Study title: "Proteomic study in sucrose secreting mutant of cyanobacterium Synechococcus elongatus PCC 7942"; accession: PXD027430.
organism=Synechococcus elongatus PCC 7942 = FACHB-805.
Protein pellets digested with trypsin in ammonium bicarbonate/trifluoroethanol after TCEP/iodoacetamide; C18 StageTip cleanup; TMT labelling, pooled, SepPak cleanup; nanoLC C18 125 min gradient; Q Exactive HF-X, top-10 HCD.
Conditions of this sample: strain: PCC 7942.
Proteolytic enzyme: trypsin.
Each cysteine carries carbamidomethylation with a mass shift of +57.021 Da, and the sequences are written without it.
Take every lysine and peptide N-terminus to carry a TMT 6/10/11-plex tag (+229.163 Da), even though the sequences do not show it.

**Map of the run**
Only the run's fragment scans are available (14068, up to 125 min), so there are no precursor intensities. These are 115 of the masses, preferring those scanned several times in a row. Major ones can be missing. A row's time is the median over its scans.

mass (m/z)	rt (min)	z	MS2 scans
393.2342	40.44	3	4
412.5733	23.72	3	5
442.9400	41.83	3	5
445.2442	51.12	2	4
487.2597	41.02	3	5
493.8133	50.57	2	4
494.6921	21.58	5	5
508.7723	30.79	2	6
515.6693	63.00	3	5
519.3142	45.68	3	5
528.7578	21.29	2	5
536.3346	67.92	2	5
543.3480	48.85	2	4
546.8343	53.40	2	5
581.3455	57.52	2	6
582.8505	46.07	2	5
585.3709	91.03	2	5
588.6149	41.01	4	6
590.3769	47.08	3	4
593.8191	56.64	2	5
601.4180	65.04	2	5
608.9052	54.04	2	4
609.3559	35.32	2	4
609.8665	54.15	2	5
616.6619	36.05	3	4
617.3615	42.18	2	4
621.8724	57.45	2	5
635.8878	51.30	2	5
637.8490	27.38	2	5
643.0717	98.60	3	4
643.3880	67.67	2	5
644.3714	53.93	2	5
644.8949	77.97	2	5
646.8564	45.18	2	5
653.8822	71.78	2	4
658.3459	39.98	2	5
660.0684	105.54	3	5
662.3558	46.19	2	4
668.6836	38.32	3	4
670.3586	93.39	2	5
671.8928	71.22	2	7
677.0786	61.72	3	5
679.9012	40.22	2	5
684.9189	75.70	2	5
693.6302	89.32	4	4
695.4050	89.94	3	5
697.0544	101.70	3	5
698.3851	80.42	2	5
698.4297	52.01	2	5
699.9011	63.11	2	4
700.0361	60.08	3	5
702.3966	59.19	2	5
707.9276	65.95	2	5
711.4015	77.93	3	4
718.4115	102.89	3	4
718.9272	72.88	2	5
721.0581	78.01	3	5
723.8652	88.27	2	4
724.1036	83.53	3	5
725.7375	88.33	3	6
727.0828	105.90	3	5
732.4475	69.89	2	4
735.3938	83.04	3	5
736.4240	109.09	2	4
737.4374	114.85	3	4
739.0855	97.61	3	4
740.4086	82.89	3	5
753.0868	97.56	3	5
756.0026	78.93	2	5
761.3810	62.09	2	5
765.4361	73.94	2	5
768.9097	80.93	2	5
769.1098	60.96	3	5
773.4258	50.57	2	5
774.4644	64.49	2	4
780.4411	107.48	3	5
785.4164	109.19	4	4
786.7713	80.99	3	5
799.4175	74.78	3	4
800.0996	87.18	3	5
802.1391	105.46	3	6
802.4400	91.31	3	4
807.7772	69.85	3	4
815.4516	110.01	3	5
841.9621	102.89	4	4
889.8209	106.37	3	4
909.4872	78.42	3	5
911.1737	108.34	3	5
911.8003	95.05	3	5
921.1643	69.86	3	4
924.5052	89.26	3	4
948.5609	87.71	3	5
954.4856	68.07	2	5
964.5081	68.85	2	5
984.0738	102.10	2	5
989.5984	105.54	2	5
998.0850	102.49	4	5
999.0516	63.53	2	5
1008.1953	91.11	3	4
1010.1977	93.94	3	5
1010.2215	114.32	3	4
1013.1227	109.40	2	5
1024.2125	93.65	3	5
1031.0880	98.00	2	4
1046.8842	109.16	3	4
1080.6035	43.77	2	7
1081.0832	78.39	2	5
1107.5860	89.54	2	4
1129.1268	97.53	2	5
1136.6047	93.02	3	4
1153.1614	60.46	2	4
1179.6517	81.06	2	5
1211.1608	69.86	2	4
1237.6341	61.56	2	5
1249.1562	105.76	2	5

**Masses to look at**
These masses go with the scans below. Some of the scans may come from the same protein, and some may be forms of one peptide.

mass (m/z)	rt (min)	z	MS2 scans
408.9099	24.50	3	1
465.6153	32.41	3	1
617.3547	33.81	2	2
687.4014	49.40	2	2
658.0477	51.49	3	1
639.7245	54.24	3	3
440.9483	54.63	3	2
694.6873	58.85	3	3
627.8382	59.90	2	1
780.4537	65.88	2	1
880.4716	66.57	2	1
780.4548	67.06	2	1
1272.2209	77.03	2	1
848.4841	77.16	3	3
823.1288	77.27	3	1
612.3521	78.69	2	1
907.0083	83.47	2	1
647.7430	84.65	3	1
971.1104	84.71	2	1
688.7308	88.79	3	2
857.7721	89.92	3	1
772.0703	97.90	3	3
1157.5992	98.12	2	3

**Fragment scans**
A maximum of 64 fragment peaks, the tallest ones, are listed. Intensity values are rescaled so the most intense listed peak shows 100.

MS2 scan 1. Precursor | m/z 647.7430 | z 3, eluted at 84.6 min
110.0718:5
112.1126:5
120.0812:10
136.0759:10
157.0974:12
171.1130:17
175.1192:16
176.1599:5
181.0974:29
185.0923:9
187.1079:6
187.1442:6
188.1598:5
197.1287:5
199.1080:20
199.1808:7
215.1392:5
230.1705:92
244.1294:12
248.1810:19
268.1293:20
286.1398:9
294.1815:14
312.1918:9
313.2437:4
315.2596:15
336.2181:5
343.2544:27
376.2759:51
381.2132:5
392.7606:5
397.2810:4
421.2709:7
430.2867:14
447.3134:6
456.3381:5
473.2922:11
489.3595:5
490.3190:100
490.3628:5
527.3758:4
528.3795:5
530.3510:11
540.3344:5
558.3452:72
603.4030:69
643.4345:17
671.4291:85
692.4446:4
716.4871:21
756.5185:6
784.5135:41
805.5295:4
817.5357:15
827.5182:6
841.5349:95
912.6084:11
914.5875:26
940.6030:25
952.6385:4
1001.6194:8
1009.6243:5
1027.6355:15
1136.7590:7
Identified fragments:
y1 +K	376.2759
y2 +N	490.3190
y3 +I	603.4030
y4 +L	716.4871
y5 +T	817.5357
y6 +P	914.5875
y7 +S	1001.6194
y11++	692.4446
b1 +L	343.2544
b2 +S	430.2867
b3 +Q	558.3452
b4 +L	671.4291
b5 +L	784.5135
b6 +G	841.5349
b7 +V	940.6030
b8 +S	1027.6355
y2-NH3	473.2922
b3-H2O	540.3344
b8-H2O	1009.6243
a1	315.2596
a3	530.3510
a4	643.4345
a5	756.5185
a7	912.6084
internal GV	157.0974
internal LG	171.1130
internal PT-H2O	181.0974
internal SP	185.0923
internal VS	187.1079
internal TL-CO	187.1442
internal TL-H2O	197.1287
internal PT	199.1080
internal TL	215.1392
internal GVS	244.1294
internal SPT-H2O	268.1293
internal SPT	286.1398
internal PTL-H2O	294.1815
internal PTL	312.1918
whole tag	230.1705
Interpretation: LSQLLGVSPTLINK (almost certain, 99%)
From: Transcriptional regulator, XRE family (Synpcc7942_0077, Q31S60)

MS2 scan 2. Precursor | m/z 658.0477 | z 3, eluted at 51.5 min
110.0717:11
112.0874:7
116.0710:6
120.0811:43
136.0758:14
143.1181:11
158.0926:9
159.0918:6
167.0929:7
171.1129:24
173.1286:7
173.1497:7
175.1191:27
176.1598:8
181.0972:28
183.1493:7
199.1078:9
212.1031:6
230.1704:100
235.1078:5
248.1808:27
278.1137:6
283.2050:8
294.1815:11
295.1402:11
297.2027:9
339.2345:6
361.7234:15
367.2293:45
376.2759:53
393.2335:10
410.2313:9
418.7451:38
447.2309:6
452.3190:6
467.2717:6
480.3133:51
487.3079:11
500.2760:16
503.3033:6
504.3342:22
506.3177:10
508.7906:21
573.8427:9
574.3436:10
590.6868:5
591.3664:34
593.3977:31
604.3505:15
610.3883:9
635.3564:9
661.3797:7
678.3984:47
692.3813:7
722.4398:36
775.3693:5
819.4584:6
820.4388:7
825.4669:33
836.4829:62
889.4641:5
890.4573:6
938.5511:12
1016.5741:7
Identified fragments:
y1 +K	376.2759
y2 +Q	504.3342
y3 +S	591.3664
y4 +S	678.3984
y5 +F	825.4669
y6 +L	938.5511
b1 +H	367.2293
b2 +L	480.3133
b3 +L	593.3977
b3++	297.2027
b4 +E	722.4398
b4++	361.7234
b5 +N	836.4829
b5++	418.7451
b6++ +P	467.2717
y2-NH3	487.3079
b5-NH3	819.4584
b5-NH3++	410.2313
b7-H2O	1016.5741
b7-H2O++	508.7906
a1	339.2345
a2	452.3190
internal PT-CO	171.1129
internal PT-H2O	181.0972
internal PT	199.1078
internal NP	212.1031
internal FS	235.1078
imm(H)	110.0717
imm(F)	120.0811
whole tag	230.1704
Interpretation: HLLENPTLFSSQK (almost certain, 99%)
From: ATP synthase subunit delta (atpH, Q31RF2)
Another precursor seems to contribute: YIEGQSIGIIPDGTDDKGKPHK [z=5] - b2 506.3177, y3 610.3883, b3 635.3564, b4 692.3813, b5 820.4388

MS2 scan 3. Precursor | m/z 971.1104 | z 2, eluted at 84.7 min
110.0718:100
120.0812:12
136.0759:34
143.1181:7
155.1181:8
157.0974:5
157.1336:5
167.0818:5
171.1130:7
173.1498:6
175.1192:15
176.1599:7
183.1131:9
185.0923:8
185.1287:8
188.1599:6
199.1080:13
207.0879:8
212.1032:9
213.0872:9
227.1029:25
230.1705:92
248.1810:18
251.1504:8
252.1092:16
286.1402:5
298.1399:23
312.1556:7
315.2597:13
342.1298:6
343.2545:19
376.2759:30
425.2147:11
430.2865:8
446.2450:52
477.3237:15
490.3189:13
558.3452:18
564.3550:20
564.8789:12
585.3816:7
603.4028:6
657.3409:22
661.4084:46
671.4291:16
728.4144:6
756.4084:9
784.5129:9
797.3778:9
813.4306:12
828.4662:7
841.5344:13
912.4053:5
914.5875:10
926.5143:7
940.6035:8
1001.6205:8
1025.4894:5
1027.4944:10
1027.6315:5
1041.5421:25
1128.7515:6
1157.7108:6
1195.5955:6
Same neutral mass as scan 1, in a different charge state and at about the same time. Shared peaks include scan 1's b6, b7, b8, y1, y2, y3, y6 and y7.
Identified fragments:
y1 +K	376.2759
y2 +N	490.3189
y3 +I	603.4028
y6 +PTL	914.5875
y7 +S	1001.6205
y9 +GV	1157.7108
b1 +L	343.2545
b2 +S	430.2865
b3 +Q	558.3452
b4 +L	671.4291
b5 +L	784.5129
b6 +G	841.5344
b7 +V	940.6035
b8 +S	1027.6315
a1	315.2597
whole tag	230.1705
Interpretation: LSQLLGVSPTLINK (almost certain, 99%)
From: Transcriptional regulator, XRE family (Synpcc7942_0077, Q31S60)

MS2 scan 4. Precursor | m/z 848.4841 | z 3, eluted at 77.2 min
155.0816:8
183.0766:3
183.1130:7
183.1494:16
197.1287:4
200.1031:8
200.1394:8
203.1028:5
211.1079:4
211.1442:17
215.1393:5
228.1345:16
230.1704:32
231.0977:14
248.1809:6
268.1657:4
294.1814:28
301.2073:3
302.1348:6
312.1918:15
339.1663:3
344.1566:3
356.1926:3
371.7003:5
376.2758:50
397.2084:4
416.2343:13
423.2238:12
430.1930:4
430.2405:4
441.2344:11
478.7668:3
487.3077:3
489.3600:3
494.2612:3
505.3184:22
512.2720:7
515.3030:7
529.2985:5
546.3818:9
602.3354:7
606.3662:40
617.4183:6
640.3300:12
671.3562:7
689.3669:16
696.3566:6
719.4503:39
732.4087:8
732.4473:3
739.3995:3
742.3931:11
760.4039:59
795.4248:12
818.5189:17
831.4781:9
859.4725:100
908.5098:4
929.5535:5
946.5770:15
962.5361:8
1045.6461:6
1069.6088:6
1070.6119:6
Identified fragments:
y1 +K	376.2758
y2 +E	505.3184
y3 +T	606.3662
y4 +I	719.4503
y5 +V	818.5189
y6 +Q	946.5770
y7 +V	1045.6461
b1 +A	301.2073
b2 +D	416.2343
b3 +V	515.3030
b4 +S	602.3354
b5 +S	689.3669
b6 +A	760.4039
b7 +V	859.4725
b9 +PL	1069.6088
y6-NH3	929.5535
b5-H2O	671.3562
b6-H2O	742.3931
a3	487.3077
a6	732.4087
a7	831.4781
internal PL-CO	183.1494
internal VP	197.1287
internal AQ	200.1031
internal QV-CO	200.1394
internal TE-CO	203.1028
internal PL	211.1442
internal LT	215.1393
internal QV	228.1345
internal TE	231.0977
internal AVP	268.1657
internal PLT-H2O	294.1814
internal DVS	302.1348
internal PLT	312.1918
internal QVQ	356.1926
internal TEAQ	430.1930
internal PLTE	441.2344
internal PLTEA	512.2720
internal PLTEAQ	640.3300
whole tag	230.1704
b9 iso1	1070.6119
Interpretation: ADVSSAVPLTEAQVQVITEK (almost certain, 99%)
From: ATP synthase subunit delta (atpH, Q31RF2)

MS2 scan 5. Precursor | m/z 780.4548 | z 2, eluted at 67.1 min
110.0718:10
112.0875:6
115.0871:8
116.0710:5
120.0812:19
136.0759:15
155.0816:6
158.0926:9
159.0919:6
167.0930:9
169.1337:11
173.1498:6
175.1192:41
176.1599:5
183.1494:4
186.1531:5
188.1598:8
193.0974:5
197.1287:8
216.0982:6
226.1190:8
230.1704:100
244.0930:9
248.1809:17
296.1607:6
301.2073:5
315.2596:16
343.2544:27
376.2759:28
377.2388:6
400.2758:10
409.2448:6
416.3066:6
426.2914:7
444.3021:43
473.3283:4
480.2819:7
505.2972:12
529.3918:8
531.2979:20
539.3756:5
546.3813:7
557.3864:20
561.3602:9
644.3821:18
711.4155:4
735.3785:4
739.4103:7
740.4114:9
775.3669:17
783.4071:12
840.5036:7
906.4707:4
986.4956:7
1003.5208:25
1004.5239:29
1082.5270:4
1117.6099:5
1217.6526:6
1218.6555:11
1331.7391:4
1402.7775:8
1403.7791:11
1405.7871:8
Identified fragments:
y1 +R	175.1192
y8	906.4707
y9 +P	1003.5208
y11 +TI	1217.6526
b1 +L	343.2544
b2 +T	444.3021
b3 +I	557.3864
y1-NH3	158.0926
y9-NH3	986.4956
b2-H2O	426.2914
b3-H2O	539.3756
a1	315.2596
a2	416.3066
a3	529.3918
internal PPT	296.1607
internal TIPP	409.2448
internal PPTLA	480.2819
imm(R-NH3)	112.0875
imm(Y)	136.0759
whole tag	230.1704
y9 iso1	1004.5239
Interpretation: LTIPPTLAYGER (highly likely, 90%)
From: Peptidyl-prolyl cis-trans isomerase (Synpcc7942_2354, Q31KN5)

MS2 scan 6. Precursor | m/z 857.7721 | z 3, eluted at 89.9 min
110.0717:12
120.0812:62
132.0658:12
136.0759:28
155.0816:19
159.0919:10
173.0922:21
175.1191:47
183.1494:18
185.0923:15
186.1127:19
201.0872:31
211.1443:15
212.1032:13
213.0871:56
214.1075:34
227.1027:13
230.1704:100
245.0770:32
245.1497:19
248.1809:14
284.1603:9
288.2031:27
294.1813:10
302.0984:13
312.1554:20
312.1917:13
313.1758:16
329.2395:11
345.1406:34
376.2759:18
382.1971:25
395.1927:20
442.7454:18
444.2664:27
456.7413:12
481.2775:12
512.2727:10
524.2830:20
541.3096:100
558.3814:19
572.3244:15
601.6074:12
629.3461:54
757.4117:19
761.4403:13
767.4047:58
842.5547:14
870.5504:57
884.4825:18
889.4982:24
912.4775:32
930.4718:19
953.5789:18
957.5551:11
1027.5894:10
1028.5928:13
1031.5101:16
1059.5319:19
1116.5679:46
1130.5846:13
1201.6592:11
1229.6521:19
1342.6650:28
Identified fragments:
y1 +R	175.1191
y5	541.3096
y7 +PE	767.4047
y8 +Y	930.4718
y9 +T	1031.5101
y10 +V	1130.5846
y12 +PD	1342.6650
b1 +V	329.2395
b2 +D	444.2664
b3 +Q	572.3244
b4 +G	629.3461
b6 +PW	912.4775
b8 +FG	1116.5679
b9 +L	1229.6521
y5-NH3	524.2830
a6	884.4825
a9	1201.6592
internal GP	155.0816
internal TA	173.0922
internal LP-CO	183.1494
internal PD-CO	185.0923
internal LP	211.1443
internal PD	213.0871
internal PE	227.1027
internal PDV	312.1554
imm(F)	120.0812
imm(Y)	136.0759
imm(W)	159.0919
whole tag	230.1704
Interpretation: VDQGPWFGLPDVTYPEPPTAR (almost certain, 99%)
From: GST N-terminal domain-containing protein (Synpcc7942_0771, Q31Q66)

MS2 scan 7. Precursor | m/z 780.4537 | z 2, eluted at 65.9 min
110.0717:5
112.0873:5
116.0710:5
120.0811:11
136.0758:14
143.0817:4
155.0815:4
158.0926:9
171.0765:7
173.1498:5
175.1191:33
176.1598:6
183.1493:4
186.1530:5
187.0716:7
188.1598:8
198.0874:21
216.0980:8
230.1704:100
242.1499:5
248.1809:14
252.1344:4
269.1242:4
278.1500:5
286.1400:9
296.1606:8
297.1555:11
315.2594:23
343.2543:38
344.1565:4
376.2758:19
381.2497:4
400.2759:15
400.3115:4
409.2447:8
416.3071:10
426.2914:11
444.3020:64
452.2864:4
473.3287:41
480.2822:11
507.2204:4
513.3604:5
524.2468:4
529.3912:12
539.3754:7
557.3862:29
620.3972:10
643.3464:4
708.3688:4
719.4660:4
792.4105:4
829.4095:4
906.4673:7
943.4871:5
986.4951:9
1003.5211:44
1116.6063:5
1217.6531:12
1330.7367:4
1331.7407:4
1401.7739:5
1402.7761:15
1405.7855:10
The same precursor as scan 5. Shared peaks include scan 5's b1, b2, b3, y1, y8, y9 and y11.
Identified fragments:
y1 +R	175.1191
y4 +YGE	524.2468
y6 +LA	708.3688
y8 +PT	906.4673
y9 +P	1003.5211
y10 +I	1116.6063
y11 +T	1217.6531
b1 +L	343.2543
b2 +T	444.3020
b3 +I	557.3862
y1-NH3	158.0926
y3-NH3	344.1565
y4-NH3	507.2204
y9-NH3	986.4951
b2-H2O	426.2914
b3-H2O	539.3754
a1	315.2594
a2	416.3071
a3	529.3912
internal GE	187.0716
internal PPT-H2O	278.1500
internal PPT	296.1606
internal TIPP	409.2447
internal PPTLA	480.2822
internal PPTLAY	643.3464
imm(R-NH3)	112.0873
imm(Y)	136.0758
whole tag	230.1704
Interpretation: LTIPPTLAYGER (almost certain, 99%)
From: Peptidyl-prolyl cis-trans isomerase (Synpcc7942_2354, Q31KN5)

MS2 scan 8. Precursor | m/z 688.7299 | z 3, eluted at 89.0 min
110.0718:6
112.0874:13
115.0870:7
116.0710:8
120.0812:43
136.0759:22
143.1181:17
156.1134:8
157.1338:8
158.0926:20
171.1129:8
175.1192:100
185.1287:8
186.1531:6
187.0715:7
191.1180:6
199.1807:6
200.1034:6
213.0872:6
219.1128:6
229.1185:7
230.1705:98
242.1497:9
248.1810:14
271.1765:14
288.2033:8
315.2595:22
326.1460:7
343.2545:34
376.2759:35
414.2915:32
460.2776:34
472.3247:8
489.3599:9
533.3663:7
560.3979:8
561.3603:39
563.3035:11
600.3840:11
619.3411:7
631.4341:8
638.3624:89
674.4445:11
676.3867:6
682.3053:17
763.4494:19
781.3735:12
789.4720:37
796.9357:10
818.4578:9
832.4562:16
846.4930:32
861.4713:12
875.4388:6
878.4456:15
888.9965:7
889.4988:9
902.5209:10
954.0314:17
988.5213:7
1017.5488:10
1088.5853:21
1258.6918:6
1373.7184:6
Identified fragments:
y1 +R	175.1192
y2 +L	288.2033
y4 +AL	472.3247
y5 +Q	600.3840
y6 +Y	763.4494
y7++ +R	460.2776
y11++	638.3624
y15++	861.4713
b1 +I	343.2545
b2 +A	414.2915
b3 +F	561.3603
b4 +L	674.4445
b5 +D	789.4720
b6 +G	846.4930
b12++	796.9357
b13++ +A	832.4562
b14++ +L	888.9965
y1-NH3	158.0926
y2-NH3	271.1765
y7-NH3	902.5209
y8-NH3	1017.5488
y9-NH3	1088.5853
y11-NH3	1258.6918
y12-NH3	1373.7184
a1	315.2595
a3	533.3663
internal GI-CO	143.1181
internal IA-CO	157.1338
internal GI	171.1129
internal IA	185.1287
internal AD	187.0715
internal AF-CO	191.1180
internal QA	200.1034
internal AF	219.1128
internal LD	229.1185
internal GIA	242.1497
imm(R-NH3)	112.0874
imm(F)	120.0812
imm(Y)	136.0759
whole tag	230.1705
b14++ iso1	889.4988
Interpretation: IAFLDGIADRYQALLR (almost certain, 99%)
From: ATP synthase subunit delta (atpH, Q31RF2)

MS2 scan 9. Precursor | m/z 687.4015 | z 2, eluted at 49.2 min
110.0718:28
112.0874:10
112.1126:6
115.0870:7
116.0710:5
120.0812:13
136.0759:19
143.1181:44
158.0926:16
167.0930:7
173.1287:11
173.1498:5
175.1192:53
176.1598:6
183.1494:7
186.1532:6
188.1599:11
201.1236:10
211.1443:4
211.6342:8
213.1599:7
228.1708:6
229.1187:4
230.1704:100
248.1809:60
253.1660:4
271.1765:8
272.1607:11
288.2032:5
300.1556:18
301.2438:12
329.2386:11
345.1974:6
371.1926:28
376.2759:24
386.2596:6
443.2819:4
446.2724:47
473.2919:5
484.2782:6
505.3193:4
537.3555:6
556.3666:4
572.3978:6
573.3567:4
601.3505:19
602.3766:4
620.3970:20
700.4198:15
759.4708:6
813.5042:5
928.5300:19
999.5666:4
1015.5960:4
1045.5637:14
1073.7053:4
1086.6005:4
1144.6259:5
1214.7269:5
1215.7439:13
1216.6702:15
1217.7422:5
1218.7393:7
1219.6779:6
Identified fragments:
y1 +R	175.1192
y2 +L	288.2032
y4 +AS	446.2724
y10	1045.5637
b1 +V	329.2386
b2 +G	386.2596
b3 +S	473.2919
b4 +Q	601.3505
b5 +V	700.4198
b6 +L	813.5042
b7 +D	928.5300
b8 +A	999.5666
b9 +S	1086.6005
y1-NH3	158.0926
y2-NH3	271.1765
a1	301.2438
a4	573.3567
internal ASL	272.1607
internal LDA	300.1556
imm(R-NH3)	112.0874
whole tag	230.1704
Interpretation: VGSQVLDASLR (almost certain, 99%)
From: ATP synthase subunit delta (atpH, Q31RF2)

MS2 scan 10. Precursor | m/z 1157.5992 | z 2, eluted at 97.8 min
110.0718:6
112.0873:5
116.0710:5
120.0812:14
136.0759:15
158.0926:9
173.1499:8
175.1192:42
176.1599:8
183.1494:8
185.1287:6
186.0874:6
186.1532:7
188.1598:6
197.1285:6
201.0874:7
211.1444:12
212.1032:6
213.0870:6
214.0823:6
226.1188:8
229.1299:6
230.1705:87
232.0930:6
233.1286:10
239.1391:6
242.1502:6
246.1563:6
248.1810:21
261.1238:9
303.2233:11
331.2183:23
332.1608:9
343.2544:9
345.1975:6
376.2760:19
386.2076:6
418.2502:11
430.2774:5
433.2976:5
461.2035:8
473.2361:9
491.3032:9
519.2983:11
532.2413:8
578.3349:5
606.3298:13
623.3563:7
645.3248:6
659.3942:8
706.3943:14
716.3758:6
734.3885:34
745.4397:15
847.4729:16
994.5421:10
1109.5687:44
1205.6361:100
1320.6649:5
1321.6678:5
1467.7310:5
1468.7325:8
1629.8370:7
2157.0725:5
Identified fragments:
y1 +R	175.1192
y2 +A	246.1563
y4 +AI	430.2774
y7 +ALM	745.4397
y11	1205.6361
y12 +D	1320.6649
y13 +F	1467.7310
b1 +T	331.2183
b2 +S	418.2502
b3 +T	519.2983
b4 +S	606.3298
b5 +Q	734.3885
b6 +L	847.4729
b7 +F	994.5421
b8 +D	1109.5687
y1-NH3	158.0926
y2-NH3	229.1299
b5-H2O	716.3758
a1	303.2233
a3	491.3032
a4	578.3349
a5	706.3943
internal AL	185.1287
internal AE	201.0874
internal DP	213.0870
internal PY-CO	233.1286
internal QL	242.1502
internal PY	261.1238
internal PYA	332.1608
internal PYAE	461.2035
internal LFDP	473.2361
internal PYAEA	532.2413
internal PYAEAL	645.3248
imm(R-NH3)	112.0873
imm(F)	120.0812
imm(Y)	136.0759
whole tag	230.1705
y12 iso1	1321.6678
y13 iso1	1468.7325
Interpretation: TSTSQLFDPYAEALMAIAR (almost certain, 99%)
From: ATP synthase subunit delta (atpH, Q31RF2)

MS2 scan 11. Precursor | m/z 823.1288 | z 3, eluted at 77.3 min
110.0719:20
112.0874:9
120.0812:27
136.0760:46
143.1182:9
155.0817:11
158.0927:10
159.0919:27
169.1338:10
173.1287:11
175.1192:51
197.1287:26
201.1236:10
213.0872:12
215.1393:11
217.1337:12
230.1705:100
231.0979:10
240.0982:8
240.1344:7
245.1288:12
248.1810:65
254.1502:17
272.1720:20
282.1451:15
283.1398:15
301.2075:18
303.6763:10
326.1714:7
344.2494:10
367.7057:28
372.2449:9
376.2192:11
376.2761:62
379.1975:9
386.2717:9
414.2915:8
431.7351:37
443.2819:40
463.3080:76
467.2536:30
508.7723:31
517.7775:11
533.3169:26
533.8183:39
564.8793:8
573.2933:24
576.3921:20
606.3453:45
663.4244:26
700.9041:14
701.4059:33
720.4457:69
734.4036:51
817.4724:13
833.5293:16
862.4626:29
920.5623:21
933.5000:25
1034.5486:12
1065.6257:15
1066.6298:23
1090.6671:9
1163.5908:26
Identified fragments:
y1 +K	376.2761
y2 +S	463.3080
y3 +L	576.3921
y4 +S	663.4244
y5 +G	720.4457
y6 +I	833.5293
y7 +S	920.5623
y9 +GL	1090.6671
b1 +A	301.2075
b2 +A	372.2449
b3 +A	443.2819
b4 +Y	606.3453
b5 +Q	734.4036
b6 +Q	862.4626
b7 +A	933.5000
b8 +T	1034.5486
b9 +E	1163.5908
a2	344.2494
internal LS-CO	173.1287
internal IT-H2O	197.1287
internal LS	201.1236
internal TE-H2O	213.0872
internal IT	215.1393
internal TE	231.0979
imm(Y)	136.0760
whole tag	230.1705
Interpretation: AAAYQQATEITGLSIGSLSK (almost certain, 99%)
From: Transcriptional regulator, XRE family (Synpcc7942_0077, Q31S60)

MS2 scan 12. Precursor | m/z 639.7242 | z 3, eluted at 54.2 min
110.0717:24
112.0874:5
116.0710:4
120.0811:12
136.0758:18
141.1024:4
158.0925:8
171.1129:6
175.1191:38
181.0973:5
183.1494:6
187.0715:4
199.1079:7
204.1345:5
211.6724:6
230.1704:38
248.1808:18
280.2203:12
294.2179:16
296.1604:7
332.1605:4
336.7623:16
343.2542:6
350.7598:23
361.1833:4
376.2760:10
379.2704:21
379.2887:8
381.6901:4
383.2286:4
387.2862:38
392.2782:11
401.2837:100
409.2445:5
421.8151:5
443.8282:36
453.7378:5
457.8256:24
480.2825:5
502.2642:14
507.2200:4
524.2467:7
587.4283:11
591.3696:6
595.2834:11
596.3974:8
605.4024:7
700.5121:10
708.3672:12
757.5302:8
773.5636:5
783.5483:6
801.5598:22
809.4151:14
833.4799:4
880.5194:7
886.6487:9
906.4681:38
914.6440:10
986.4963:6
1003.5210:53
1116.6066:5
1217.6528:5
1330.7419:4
Against scan 5, the neutral mass is about 357.26 Da heavier. Shared peaks include that scan's y1, y8, y9 and y11. Moved by the same mass: that scan's b1 to 700.5121 (b2 here), b2 to 801.5598 (b3 here), b3 to 914.6440 (b4 here).
Identified fragments:
y1 +R	175.1191
y3 +GE	361.1833
y3++	181.0973
y4 +Y	524.2467
y5 +A	595.2834
y6 +L	708.3672
y7 +T	809.4151
y8 +P	906.4681
y8++	453.7378
y9 +P	1003.5210
y9++	502.2642
y10 +I	1116.6066
y11 +T	1217.6528
y12 +L	1330.7419
b1 +K	587.4283
b1++	294.2179
b2 +L	700.5121
b2++	350.7598
b3 +T	801.5598
b3++	401.2837
b4 +I	914.6440
b4++	457.8256
b7++ +PPT	605.4024
y1-NH3	158.0925
y4-NH3	507.2200
y9-NH3	986.4963
b3-H2O	783.5483
b3-H2O++	392.2782
b7-H2O++	596.3974
a3	773.5636
a4	886.6487
internal PT-CO	171.1129
internal GE	187.0715
internal PT	199.1079
internal PPT	296.1604
internal PTLA	383.2286
internal TIPP	409.2445
internal PPTLA	480.2825
imm(R-NH3)	112.0874
imm(Y)	136.0758
whole tag	230.1704
Interpretation: KLTIPPTLAYGER (almost certain, 99%)
From: Peptidyl-prolyl cis-trans isomerase (Synpcc7942_2354, Q31KN5)

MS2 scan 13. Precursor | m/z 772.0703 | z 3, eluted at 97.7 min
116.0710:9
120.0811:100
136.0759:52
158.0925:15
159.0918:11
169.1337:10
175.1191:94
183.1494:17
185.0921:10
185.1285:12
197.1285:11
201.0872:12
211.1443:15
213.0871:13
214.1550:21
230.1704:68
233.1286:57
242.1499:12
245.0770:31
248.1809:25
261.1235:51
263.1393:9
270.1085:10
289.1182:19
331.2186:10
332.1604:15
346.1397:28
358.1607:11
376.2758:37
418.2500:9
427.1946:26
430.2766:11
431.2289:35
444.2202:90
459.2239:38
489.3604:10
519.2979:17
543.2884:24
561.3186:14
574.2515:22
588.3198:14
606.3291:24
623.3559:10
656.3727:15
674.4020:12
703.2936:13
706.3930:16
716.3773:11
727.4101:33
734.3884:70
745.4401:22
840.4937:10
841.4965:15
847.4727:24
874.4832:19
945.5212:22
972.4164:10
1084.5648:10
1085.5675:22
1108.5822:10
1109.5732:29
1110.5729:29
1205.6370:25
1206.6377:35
Same neutral mass as scan 10, in a different charge state and at about the same time. The peaks in common include that scan's b4, b5, b6, b8, y1, y4, y7 and y11.
Identified fragments:
y1 +R	175.1191
y4 +AIA	430.2766
y5 +M	561.3186
y6 +L	674.4020
y7 +A	745.4401
y8 +E	874.4832
y9 +A	945.5212
y10 +Y	1108.5822
y11 +P	1205.6370
b1 +T	331.2186
b2 +S	418.2500
b3 +T	519.2979
b4 +S	606.3291
b5 +Q	734.3884
b6 +L	847.4727
b8 +FD	1109.5732
y1-NH3	158.0925
b4-H2O	588.3198
b5-H2O	716.3773
a5	706.3930
internal DP-CO	185.0921
internal AL	185.1285
internal AE	201.0872
internal DP	213.0871
internal QL-CO	214.1550
internal PY-CO	233.1286
internal QL	242.1499
internal PY	261.1235
internal PYA	332.1604
imm(F)	120.0811
imm(Y)	136.0759
whole tag	230.1704
b8 iso1	1110.5729
y11 iso1	1206.6377
Interpretation: TSTSQLFDPYAEALMAIAR (almost certain, 99%)
From: ATP synthase subunit delta (atpH, Q31RF2)

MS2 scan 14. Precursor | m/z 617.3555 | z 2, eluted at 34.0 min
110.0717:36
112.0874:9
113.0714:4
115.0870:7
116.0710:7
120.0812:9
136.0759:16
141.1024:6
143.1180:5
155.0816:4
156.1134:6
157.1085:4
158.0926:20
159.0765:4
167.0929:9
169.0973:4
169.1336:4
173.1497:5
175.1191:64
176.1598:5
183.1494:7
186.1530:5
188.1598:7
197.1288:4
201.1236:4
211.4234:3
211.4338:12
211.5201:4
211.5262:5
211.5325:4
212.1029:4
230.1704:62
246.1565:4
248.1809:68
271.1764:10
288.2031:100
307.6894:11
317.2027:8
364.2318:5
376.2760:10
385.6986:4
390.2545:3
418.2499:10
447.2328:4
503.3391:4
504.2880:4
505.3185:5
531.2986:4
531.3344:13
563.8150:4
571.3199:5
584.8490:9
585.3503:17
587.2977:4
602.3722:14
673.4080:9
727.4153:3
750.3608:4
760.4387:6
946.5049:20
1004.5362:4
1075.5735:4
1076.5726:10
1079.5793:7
Identified fragments:
y1 +R	175.1191
y2 +L	288.2031
b1 +S	317.2027
b2 +T	418.2499
b3 +L	531.3344
b4 +A	602.3722
b5 +A	673.4080
b6 +S	760.4387
b8 +AD	946.5049
y1-H2O	157.1085
y1-NH3	158.0926
y2-NH3	271.1764
a2	390.2545
a3	503.3391
imm(R-NH3)	112.0874
whole tag	230.1704
Interpretation: STLAASADLR (almost certain, 99%)
From: ATP synthase subunit delta (atpH, Q31RF2)

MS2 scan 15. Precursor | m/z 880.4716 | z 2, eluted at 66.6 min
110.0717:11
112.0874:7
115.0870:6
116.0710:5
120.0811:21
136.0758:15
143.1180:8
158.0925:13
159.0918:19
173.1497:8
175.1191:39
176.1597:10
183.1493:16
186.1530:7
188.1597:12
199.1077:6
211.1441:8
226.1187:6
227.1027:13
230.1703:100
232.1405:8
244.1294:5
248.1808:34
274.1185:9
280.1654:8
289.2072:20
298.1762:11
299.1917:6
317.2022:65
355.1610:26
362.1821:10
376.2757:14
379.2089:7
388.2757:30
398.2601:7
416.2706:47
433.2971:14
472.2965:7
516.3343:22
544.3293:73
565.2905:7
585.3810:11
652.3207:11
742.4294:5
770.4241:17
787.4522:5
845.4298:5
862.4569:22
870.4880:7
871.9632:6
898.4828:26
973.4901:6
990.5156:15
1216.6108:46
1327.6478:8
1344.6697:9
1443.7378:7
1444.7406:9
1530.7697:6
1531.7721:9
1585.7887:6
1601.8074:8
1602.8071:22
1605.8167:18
Identified fragments:
y1 +R	175.1191
y2 +G	232.1405
y3 +F	379.2089
y4 +W	565.2905
y5 +S	652.3207
y7 +PI	862.4569
y8 +Q	990.5156
y10 +PE	1216.6108
y11 +Q	1344.6697
y12 +V	1443.7378
b1 +S	317.2022
b2 +V	416.2706
b3 +Q	544.3293
b5 +PE	770.4241
b6 +Q	898.4828
y1-NH3	158.0925
y3-NH3	362.1821
y7-NH3	845.4298
y8-NH3	973.4901
y11-NH3	1327.6478
b2-H2O	398.2601
a1	289.2072
a2	388.2757
a3	516.3343
a5	742.4294
a6	870.4880
precursor-NH3++	871.9632
internal PI-CO	183.1493
internal PE-CO	199.1077
internal PI	211.1441
internal QP	226.1187
internal PE	227.1027
internal SW	274.1185
internal PIS-H2O	280.1654
internal PIS	298.1762
internal QPE	355.1610
imm(R-NH3)	112.0874
imm(F)	120.0811
imm(W)	159.0918
whole tag	230.1703
y12 iso1	1444.7406
Interpretation: SVQPEQPISWFGR (almost certain, 99%)
From: Transcriptional regulator, XRE family (Synpcc7942_0077, Q31S60)

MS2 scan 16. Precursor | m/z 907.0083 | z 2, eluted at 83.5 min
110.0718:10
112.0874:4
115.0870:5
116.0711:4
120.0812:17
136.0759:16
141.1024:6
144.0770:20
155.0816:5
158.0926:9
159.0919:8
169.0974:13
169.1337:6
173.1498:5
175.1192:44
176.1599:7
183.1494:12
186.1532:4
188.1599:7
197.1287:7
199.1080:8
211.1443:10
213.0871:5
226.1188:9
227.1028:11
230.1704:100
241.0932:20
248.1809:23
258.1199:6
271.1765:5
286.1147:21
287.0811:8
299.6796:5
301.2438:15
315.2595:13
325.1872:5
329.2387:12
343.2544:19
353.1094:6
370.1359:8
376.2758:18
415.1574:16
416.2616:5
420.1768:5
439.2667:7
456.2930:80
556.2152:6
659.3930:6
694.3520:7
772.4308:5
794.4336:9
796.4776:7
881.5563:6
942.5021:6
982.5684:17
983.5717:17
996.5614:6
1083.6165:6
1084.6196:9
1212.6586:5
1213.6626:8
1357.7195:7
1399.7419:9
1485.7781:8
Identified fragments:
y1 +R	175.1192
y4 +PAL	456.2930
b1 +L	343.2544
b5	796.4776
b7 +AE	996.5614
b10 +VFD	1357.7195
y1-NH3	158.0926
y2-NH3	271.1765
y4-NH3	439.2667
a1	315.2595
internal NPL	325.1872
imm(R-NH3)	112.0874
imm(F)	120.0812
whole tag	230.1704
Interpretation: LNPLEAEVFDPALR (highly likely, 90%)
From: GST N-terminal domain-containing protein (Synpcc7942_0771, Q31Q66)

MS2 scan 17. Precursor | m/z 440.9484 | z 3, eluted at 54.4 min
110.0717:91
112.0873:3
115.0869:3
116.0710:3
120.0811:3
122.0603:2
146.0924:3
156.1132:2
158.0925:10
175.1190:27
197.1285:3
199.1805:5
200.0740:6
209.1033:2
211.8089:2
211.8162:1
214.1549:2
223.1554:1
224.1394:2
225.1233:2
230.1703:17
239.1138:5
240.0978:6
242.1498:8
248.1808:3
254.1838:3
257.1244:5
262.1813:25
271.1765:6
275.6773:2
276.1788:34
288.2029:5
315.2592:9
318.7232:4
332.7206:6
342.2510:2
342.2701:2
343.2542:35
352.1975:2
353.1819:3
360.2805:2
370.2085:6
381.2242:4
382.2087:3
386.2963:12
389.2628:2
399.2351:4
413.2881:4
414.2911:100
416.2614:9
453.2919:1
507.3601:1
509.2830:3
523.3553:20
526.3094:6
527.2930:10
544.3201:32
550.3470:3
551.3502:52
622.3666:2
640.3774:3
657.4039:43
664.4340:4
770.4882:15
Identified fragments:
y1 +R	175.1190
y2 +L	288.2029
y3 +Q	416.2614
y4 +Q	544.3201
y5 +L	657.4039
y6 +L	770.4882
b1 +L	343.2542
b2 +A	414.2911
b3 +H	551.3502
b3++	276.1788
b4 +L	664.4340
b4++	332.7206
b5++ +L	389.2628
b6++ +Q	453.2919
y1-NH3	158.0925
y2-NH3	271.1765
y3-NH3	399.2351
y4-H2O	526.3094
y4-NH3	527.2930
y5-NH3	640.3774
a1	315.2592
a2	386.2963
a3	523.3553
internal AH	209.1033
internal LQ-CO	214.1549
internal LQ	242.1498
internal QQ	257.1244
internal LQQ	370.2085
imm(H)	110.0717
imm(R-NH3)	112.0873
whole tag	230.1703
Interpretation: LAHLLQQLR (almost certain, 99%)
From: Transcriptional regulator, XRE family (Synpcc7942_0077, Q31S60)

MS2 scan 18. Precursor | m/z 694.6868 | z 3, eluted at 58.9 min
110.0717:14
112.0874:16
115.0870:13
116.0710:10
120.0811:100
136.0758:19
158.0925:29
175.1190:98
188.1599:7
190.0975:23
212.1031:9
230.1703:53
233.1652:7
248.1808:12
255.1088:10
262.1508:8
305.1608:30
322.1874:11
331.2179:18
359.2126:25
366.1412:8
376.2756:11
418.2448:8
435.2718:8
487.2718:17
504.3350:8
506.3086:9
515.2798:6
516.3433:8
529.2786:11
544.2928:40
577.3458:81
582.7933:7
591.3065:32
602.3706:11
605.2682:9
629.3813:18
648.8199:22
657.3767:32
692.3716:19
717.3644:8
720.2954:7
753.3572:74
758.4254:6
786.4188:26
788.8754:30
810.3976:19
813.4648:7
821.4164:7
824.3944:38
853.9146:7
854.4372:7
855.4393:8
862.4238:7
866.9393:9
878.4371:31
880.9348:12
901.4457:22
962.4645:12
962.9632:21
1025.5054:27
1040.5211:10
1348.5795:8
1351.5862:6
Identified fragments:
y1 +R	175.1190
y2 +F	322.1874
y3 +L	435.2718
y4 +A	506.3086
y5 +A	577.3458
y6 +D	692.3716
y7 +E	821.4164
y8 +G	878.4371
y9 +F	1025.5054
y10++ +R	591.3065
y11++ +D	648.8199
y15++	862.4238
b1 +E	359.2126
b2 +Q	487.2718
b3 +G	544.2928
b4 +L	657.3767
b5 +E	786.4188
b6 +D	901.4457
b7++ +R	529.2786
b11++	753.3572
b12++ +A	788.8754
b13++ +A	824.3944
b14++ +L	880.9348
y1-NH3	158.0925
y2-NH3	305.1608
y3-NH3	418.2448
y10-NH3++	582.7933
y15-NH3++	853.9146
b7-NH3	1040.5211
a1	331.2179
a4	629.3813
a5	758.4254
imm(R-NH3)	112.0874
imm(F)	120.0811
whole tag	230.1703
Interpretation: EQGLEDRFGEDAALFR (almost certain, 99%)
From: ATP synthase subunit delta (atpH, Q31RF2)

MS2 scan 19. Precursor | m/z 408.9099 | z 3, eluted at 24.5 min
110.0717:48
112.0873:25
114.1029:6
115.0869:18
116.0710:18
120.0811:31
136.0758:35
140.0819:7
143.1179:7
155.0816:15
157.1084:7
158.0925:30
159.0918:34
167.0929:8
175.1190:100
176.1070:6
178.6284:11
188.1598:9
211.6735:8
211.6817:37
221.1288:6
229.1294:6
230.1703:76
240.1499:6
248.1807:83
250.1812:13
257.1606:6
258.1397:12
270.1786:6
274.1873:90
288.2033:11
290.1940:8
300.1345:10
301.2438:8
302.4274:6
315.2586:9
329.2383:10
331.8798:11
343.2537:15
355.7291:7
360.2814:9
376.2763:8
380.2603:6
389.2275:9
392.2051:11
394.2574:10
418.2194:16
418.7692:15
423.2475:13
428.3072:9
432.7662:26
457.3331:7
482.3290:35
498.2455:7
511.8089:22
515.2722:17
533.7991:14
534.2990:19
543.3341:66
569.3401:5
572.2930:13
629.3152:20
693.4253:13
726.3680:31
Identified fragments:
y1 +R	175.1190
y3 +GW	418.2194
y4 +P	515.2722
y4++	258.1397
y5 +G	572.2930
y6 +G	629.3152
y7 +P	726.3680
b1 +I	343.2537
b2++ +R	250.1812
b5++ +PGG	355.7291
b7++ +PG	432.7662
y1-H2O	157.1084
y1-NH3	158.0925
y4-NH3	498.2455
b2-NH3	482.3290
b3-NH3++	290.1940
b5-NH3	693.4253
a1	315.2586
imm(R-NH3)	112.0873
imm(W)	159.0918
whole tag	230.1703
Interpretation: IRPGGPGWR (almost certain, 99%)
From: Sodium:proline symporter (Synpcc7942_1755, Q31MD4)

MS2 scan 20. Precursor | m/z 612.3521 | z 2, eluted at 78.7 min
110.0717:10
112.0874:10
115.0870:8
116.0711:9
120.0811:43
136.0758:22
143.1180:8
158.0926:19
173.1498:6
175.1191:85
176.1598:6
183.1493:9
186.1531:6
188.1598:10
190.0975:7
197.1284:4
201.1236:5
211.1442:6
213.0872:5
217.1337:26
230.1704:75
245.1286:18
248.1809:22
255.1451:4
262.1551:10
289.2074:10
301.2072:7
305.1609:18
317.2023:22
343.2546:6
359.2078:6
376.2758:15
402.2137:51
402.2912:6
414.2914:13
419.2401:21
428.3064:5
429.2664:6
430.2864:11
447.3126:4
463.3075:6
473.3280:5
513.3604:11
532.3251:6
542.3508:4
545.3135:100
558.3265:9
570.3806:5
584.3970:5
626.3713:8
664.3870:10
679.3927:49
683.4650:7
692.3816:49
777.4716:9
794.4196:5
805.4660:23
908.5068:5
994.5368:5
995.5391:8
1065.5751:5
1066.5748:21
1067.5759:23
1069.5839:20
Identified fragments:
y1 +R	175.1191
y3 +PF	419.2401
y4 +L	532.3251
y5 +F	679.3927
y6 +D	794.4196
b1 +S	317.2023
b2 +L	430.2864
b3 +D	545.3135
b4 +F	692.3816
b5 +L	805.4660
y1-NH3	158.0926
y2-NH3	305.1609
y3-NH3	402.2137
a1	289.2074
a2	402.2912
a4	664.3870
a5	777.4716
internal LP-CO	183.1493
internal LP	211.1442
internal PF-CO	217.1337
internal PF	245.1286
imm(R-NH3)	112.0874
imm(F)	120.0811
whole tag	230.1704
Interpretation: SLDFLPFR (almost certain, 99%)
From: Sodium:proline symporter (Synpcc7942_1755, Q31MD4)

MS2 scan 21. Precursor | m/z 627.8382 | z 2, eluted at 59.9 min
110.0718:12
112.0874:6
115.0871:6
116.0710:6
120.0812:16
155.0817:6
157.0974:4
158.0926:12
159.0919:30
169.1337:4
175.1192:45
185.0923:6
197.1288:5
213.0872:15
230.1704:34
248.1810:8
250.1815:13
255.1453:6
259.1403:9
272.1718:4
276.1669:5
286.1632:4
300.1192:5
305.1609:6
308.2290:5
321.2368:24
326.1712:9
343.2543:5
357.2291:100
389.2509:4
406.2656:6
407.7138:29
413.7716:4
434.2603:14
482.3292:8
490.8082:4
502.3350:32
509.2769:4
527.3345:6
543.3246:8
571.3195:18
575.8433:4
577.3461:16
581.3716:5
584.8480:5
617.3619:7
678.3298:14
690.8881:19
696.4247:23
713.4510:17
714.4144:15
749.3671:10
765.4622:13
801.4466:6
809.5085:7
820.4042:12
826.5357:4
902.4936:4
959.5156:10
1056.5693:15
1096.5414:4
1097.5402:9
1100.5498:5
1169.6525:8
Identified fragments:
y1 +R	175.1192
y5	577.3461
b2 +FG	434.2603
b4 +ED	678.3298
b5 +A	749.3671
b6 +A	820.4042
y1-NH3	158.0926
y2-NH3	305.1609
a2	406.2656
imm(R-NH3)	112.0874
imm(F)	120.0812
whole tag	230.1704
Interpretation: FGEDAALFR (almost certain, 99%)
From: ATP synthase subunit delta (atpH, Q31RF2)
Another precursor seems to contribute: LRVDLPGTSPDLITR [z=3] - y2 276.1669, y3 389.2509, y4 502.3350, y5 617.3619, b4 713.4510, y6 714.4144, y7 801.4466, b5 826.5357, y8 902.4936, y9 959.5156, y10 1056.5693, y11 1169.6525

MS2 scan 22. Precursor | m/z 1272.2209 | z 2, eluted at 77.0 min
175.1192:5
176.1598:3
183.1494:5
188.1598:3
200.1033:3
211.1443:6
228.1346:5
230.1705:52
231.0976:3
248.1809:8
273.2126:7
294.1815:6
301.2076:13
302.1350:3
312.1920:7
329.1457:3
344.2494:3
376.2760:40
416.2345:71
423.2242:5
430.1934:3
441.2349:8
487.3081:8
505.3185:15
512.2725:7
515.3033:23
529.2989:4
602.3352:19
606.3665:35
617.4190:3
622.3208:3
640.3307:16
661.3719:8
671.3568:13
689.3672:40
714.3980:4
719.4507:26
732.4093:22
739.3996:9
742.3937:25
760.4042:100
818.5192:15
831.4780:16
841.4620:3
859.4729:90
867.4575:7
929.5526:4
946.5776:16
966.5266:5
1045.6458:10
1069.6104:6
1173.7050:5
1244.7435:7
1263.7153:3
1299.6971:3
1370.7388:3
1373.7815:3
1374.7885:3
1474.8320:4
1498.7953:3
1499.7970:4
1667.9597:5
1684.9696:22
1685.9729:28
Same neutral mass as scan 4, at another charge and at about the same time. Shared peaks include that scan's b9, y1, y2, y3, y4, y5, y6 and y7.
Identified fragments:
y1 +K	376.2760
y2 +E	505.3185
y3 +T	606.3665
y4 +I	719.4507
y5 +V	818.5192
y6 +Q	946.5776
y7 +V	1045.6458
y8 +Q	1173.7050
y9 +A	1244.7435
y10 +E	1373.7815
y11 +T	1474.8320
y13 +PL	1684.9696
b1 +A	301.2076
b2 +D	416.2345
b3 +V	515.3033
b4 +S	602.3352
b5 +S	689.3672
b6 +A	760.4042
b7 +V	859.4729
b9 +PL	1069.6104
b11 +TE	1299.6971
b12 +A	1370.7388
b13 +Q	1498.7953
y6-NH3	929.5526
b5-H2O	671.3568
b6-H2O	742.3937
b7-H2O	841.4620
a1	273.2126
a3	487.3081
a5	661.3719
a6	732.4093
a7	831.4780
precursor-NH3++	1263.7153
internal PL-CO	183.1494
internal AQ	200.1033
internal PL	211.1443
internal QV	228.1346
internal TE	231.0976
internal PLT-H2O	294.1815
internal DVS	302.1350
internal PLT	312.1920
internal EAQ	329.1457
internal TEAQ	430.1934
internal PLTE	441.2349
internal PLTEA	512.2725
internal PLTEAQ	640.3307
whole tag	230.1705
y10 iso1	1374.7885
b13 iso1	1499.7970
y13 iso1	1685.9729
Interpretation: ADVSSAVPLTEAQVQVITEK (almost certain, 99%)
From: ATP synthase subunit delta (atpH, Q31RF2)

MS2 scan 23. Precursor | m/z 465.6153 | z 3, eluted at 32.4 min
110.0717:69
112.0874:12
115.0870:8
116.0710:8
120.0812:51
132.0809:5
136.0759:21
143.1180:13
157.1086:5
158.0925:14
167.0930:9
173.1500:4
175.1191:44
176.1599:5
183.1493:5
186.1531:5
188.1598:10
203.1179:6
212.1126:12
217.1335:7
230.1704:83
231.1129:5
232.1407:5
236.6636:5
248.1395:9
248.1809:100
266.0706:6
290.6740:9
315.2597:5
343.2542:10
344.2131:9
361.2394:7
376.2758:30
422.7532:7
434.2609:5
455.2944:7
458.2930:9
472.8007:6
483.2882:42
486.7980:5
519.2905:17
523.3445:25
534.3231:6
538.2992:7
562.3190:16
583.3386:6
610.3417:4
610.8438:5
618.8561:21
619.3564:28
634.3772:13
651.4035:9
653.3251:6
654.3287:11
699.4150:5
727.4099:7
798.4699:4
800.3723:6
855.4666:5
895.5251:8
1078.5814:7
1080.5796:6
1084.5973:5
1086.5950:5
Identified fragments:
y1 +K	376.2758
y2 +F	523.3445
y3 +Q	651.4035
y4 +F	798.4699
y5 +P	895.5251
b1 +N	344.2131
y3-NH3	634.3772
b2-NH3	483.2882
b3-NH3++	290.6740
b4-NH3	727.4099
b5-NH3	855.4666
imm(R-NH3)	112.0874
imm(F)	120.0812
whole tag	230.1704
Interpretation: NRPFQFK (almost certain, 99%)
From: Peptidyl-prolyl cis-trans isomerase (Synpcc7942_2354, Q31KN5)

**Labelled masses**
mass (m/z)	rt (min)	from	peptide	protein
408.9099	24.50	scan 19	IRPGGPGWR	Sodium:proline symporter (Q31MD4)
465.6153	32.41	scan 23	NRPFQFK	Peptidyl-prolyl cis-trans isomerase (Q31KN5)
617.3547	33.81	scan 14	STLAASADLR	atpH
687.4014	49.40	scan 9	VGSQVLDASLR	atpH
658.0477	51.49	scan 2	HLLENPTLFSSQK	atpH
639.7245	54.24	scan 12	KLTIPPTLAYGER	Peptidyl-prolyl cis-trans isomerase (Q31KN5)
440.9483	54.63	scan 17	LAHLLQQLR	Transcriptional regulator, XRE family (Q31S60)
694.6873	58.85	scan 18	EQGLEDRFGEDAALFR	atpH
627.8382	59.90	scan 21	FGEDAALFR	atpH
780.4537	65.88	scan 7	LTIPPTLAYGER	Peptidyl-prolyl cis-trans isomerase (Q31KN5)
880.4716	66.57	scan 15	SVQPEQPISWFGR	Transcriptional regulator, XRE family (Q31S60)
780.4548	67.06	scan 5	LTIPPTLAYGER	Peptidyl-prolyl cis-trans isomerase (Q31KN5)
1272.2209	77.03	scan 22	ADVSSAVPLTEAQVQVITEK	atpH
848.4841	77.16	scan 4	ADVSSAVPLTEAQVQVITEK	atpH
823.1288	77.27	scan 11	AAAYQQATEITGLSIGSLSK	Transcriptional regulator, XRE family (Q31S60)
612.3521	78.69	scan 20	SLDFLPFR	Sodium:proline symporter (Q31MD4)
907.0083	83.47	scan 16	LNPLEAEVFDPALR	GST N-terminal domain-containing protein (Q31Q66)
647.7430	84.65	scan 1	LSQLLGVSPTLINK	Transcriptional regulator, XRE family (Q31S60)
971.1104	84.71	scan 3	LSQLLGVSPTLINK	Transcriptional regulator, XRE family (Q31S60)
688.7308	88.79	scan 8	IAFLDGIADRYQALLR	atpH
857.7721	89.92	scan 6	VDQGPWFGLPDVTYPEPPTAR	GST N-terminal domain-containing protein (Q31Q66)
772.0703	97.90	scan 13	TSTSQLFDPYAEALMAIAR	atpH
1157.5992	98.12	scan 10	TSTSQLFDPYAEALMAIAR	atpH

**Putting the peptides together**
- Scans 1, 3, 11, 15 and 17: 4 peptides of Transcriptional regulator, XRE family (Synpcc7942_0077, Q31S60). These scans cover residues 17-45, 48-61 and 134-146 of its 229 residues.
- Scans 2, 4, 8, 9, 10, 13, 14, 18, 21 and 22: 8 peptides of ATP synthase subunit delta (atpH, Q31RF2). These scans cover residues 2-59, 88-103, 111-130 and 158-168 of its 180 residues.
- Scans 5, 7, 12 and 23: 3 peptides of Peptidyl-prolyl cis-trans isomerase (Synpcc7942_2354, Q31KN5). These scans cover residues 109-115 and 139-151 of its 174 residues.
- Scans 6 and 16: 2 peptides of GST N-terminal domain-containing protein (Synpcc7942_0771, Q31Q66). These scans cover residues 273-293 and 310-323 of its 404 residues.
- Scans 19 and 20: 2 peptides of Sodium:proline symporter (Synpcc7942_1755, Q31MD4). These scans cover residues 217-224 and 492-500 of its 577 residues.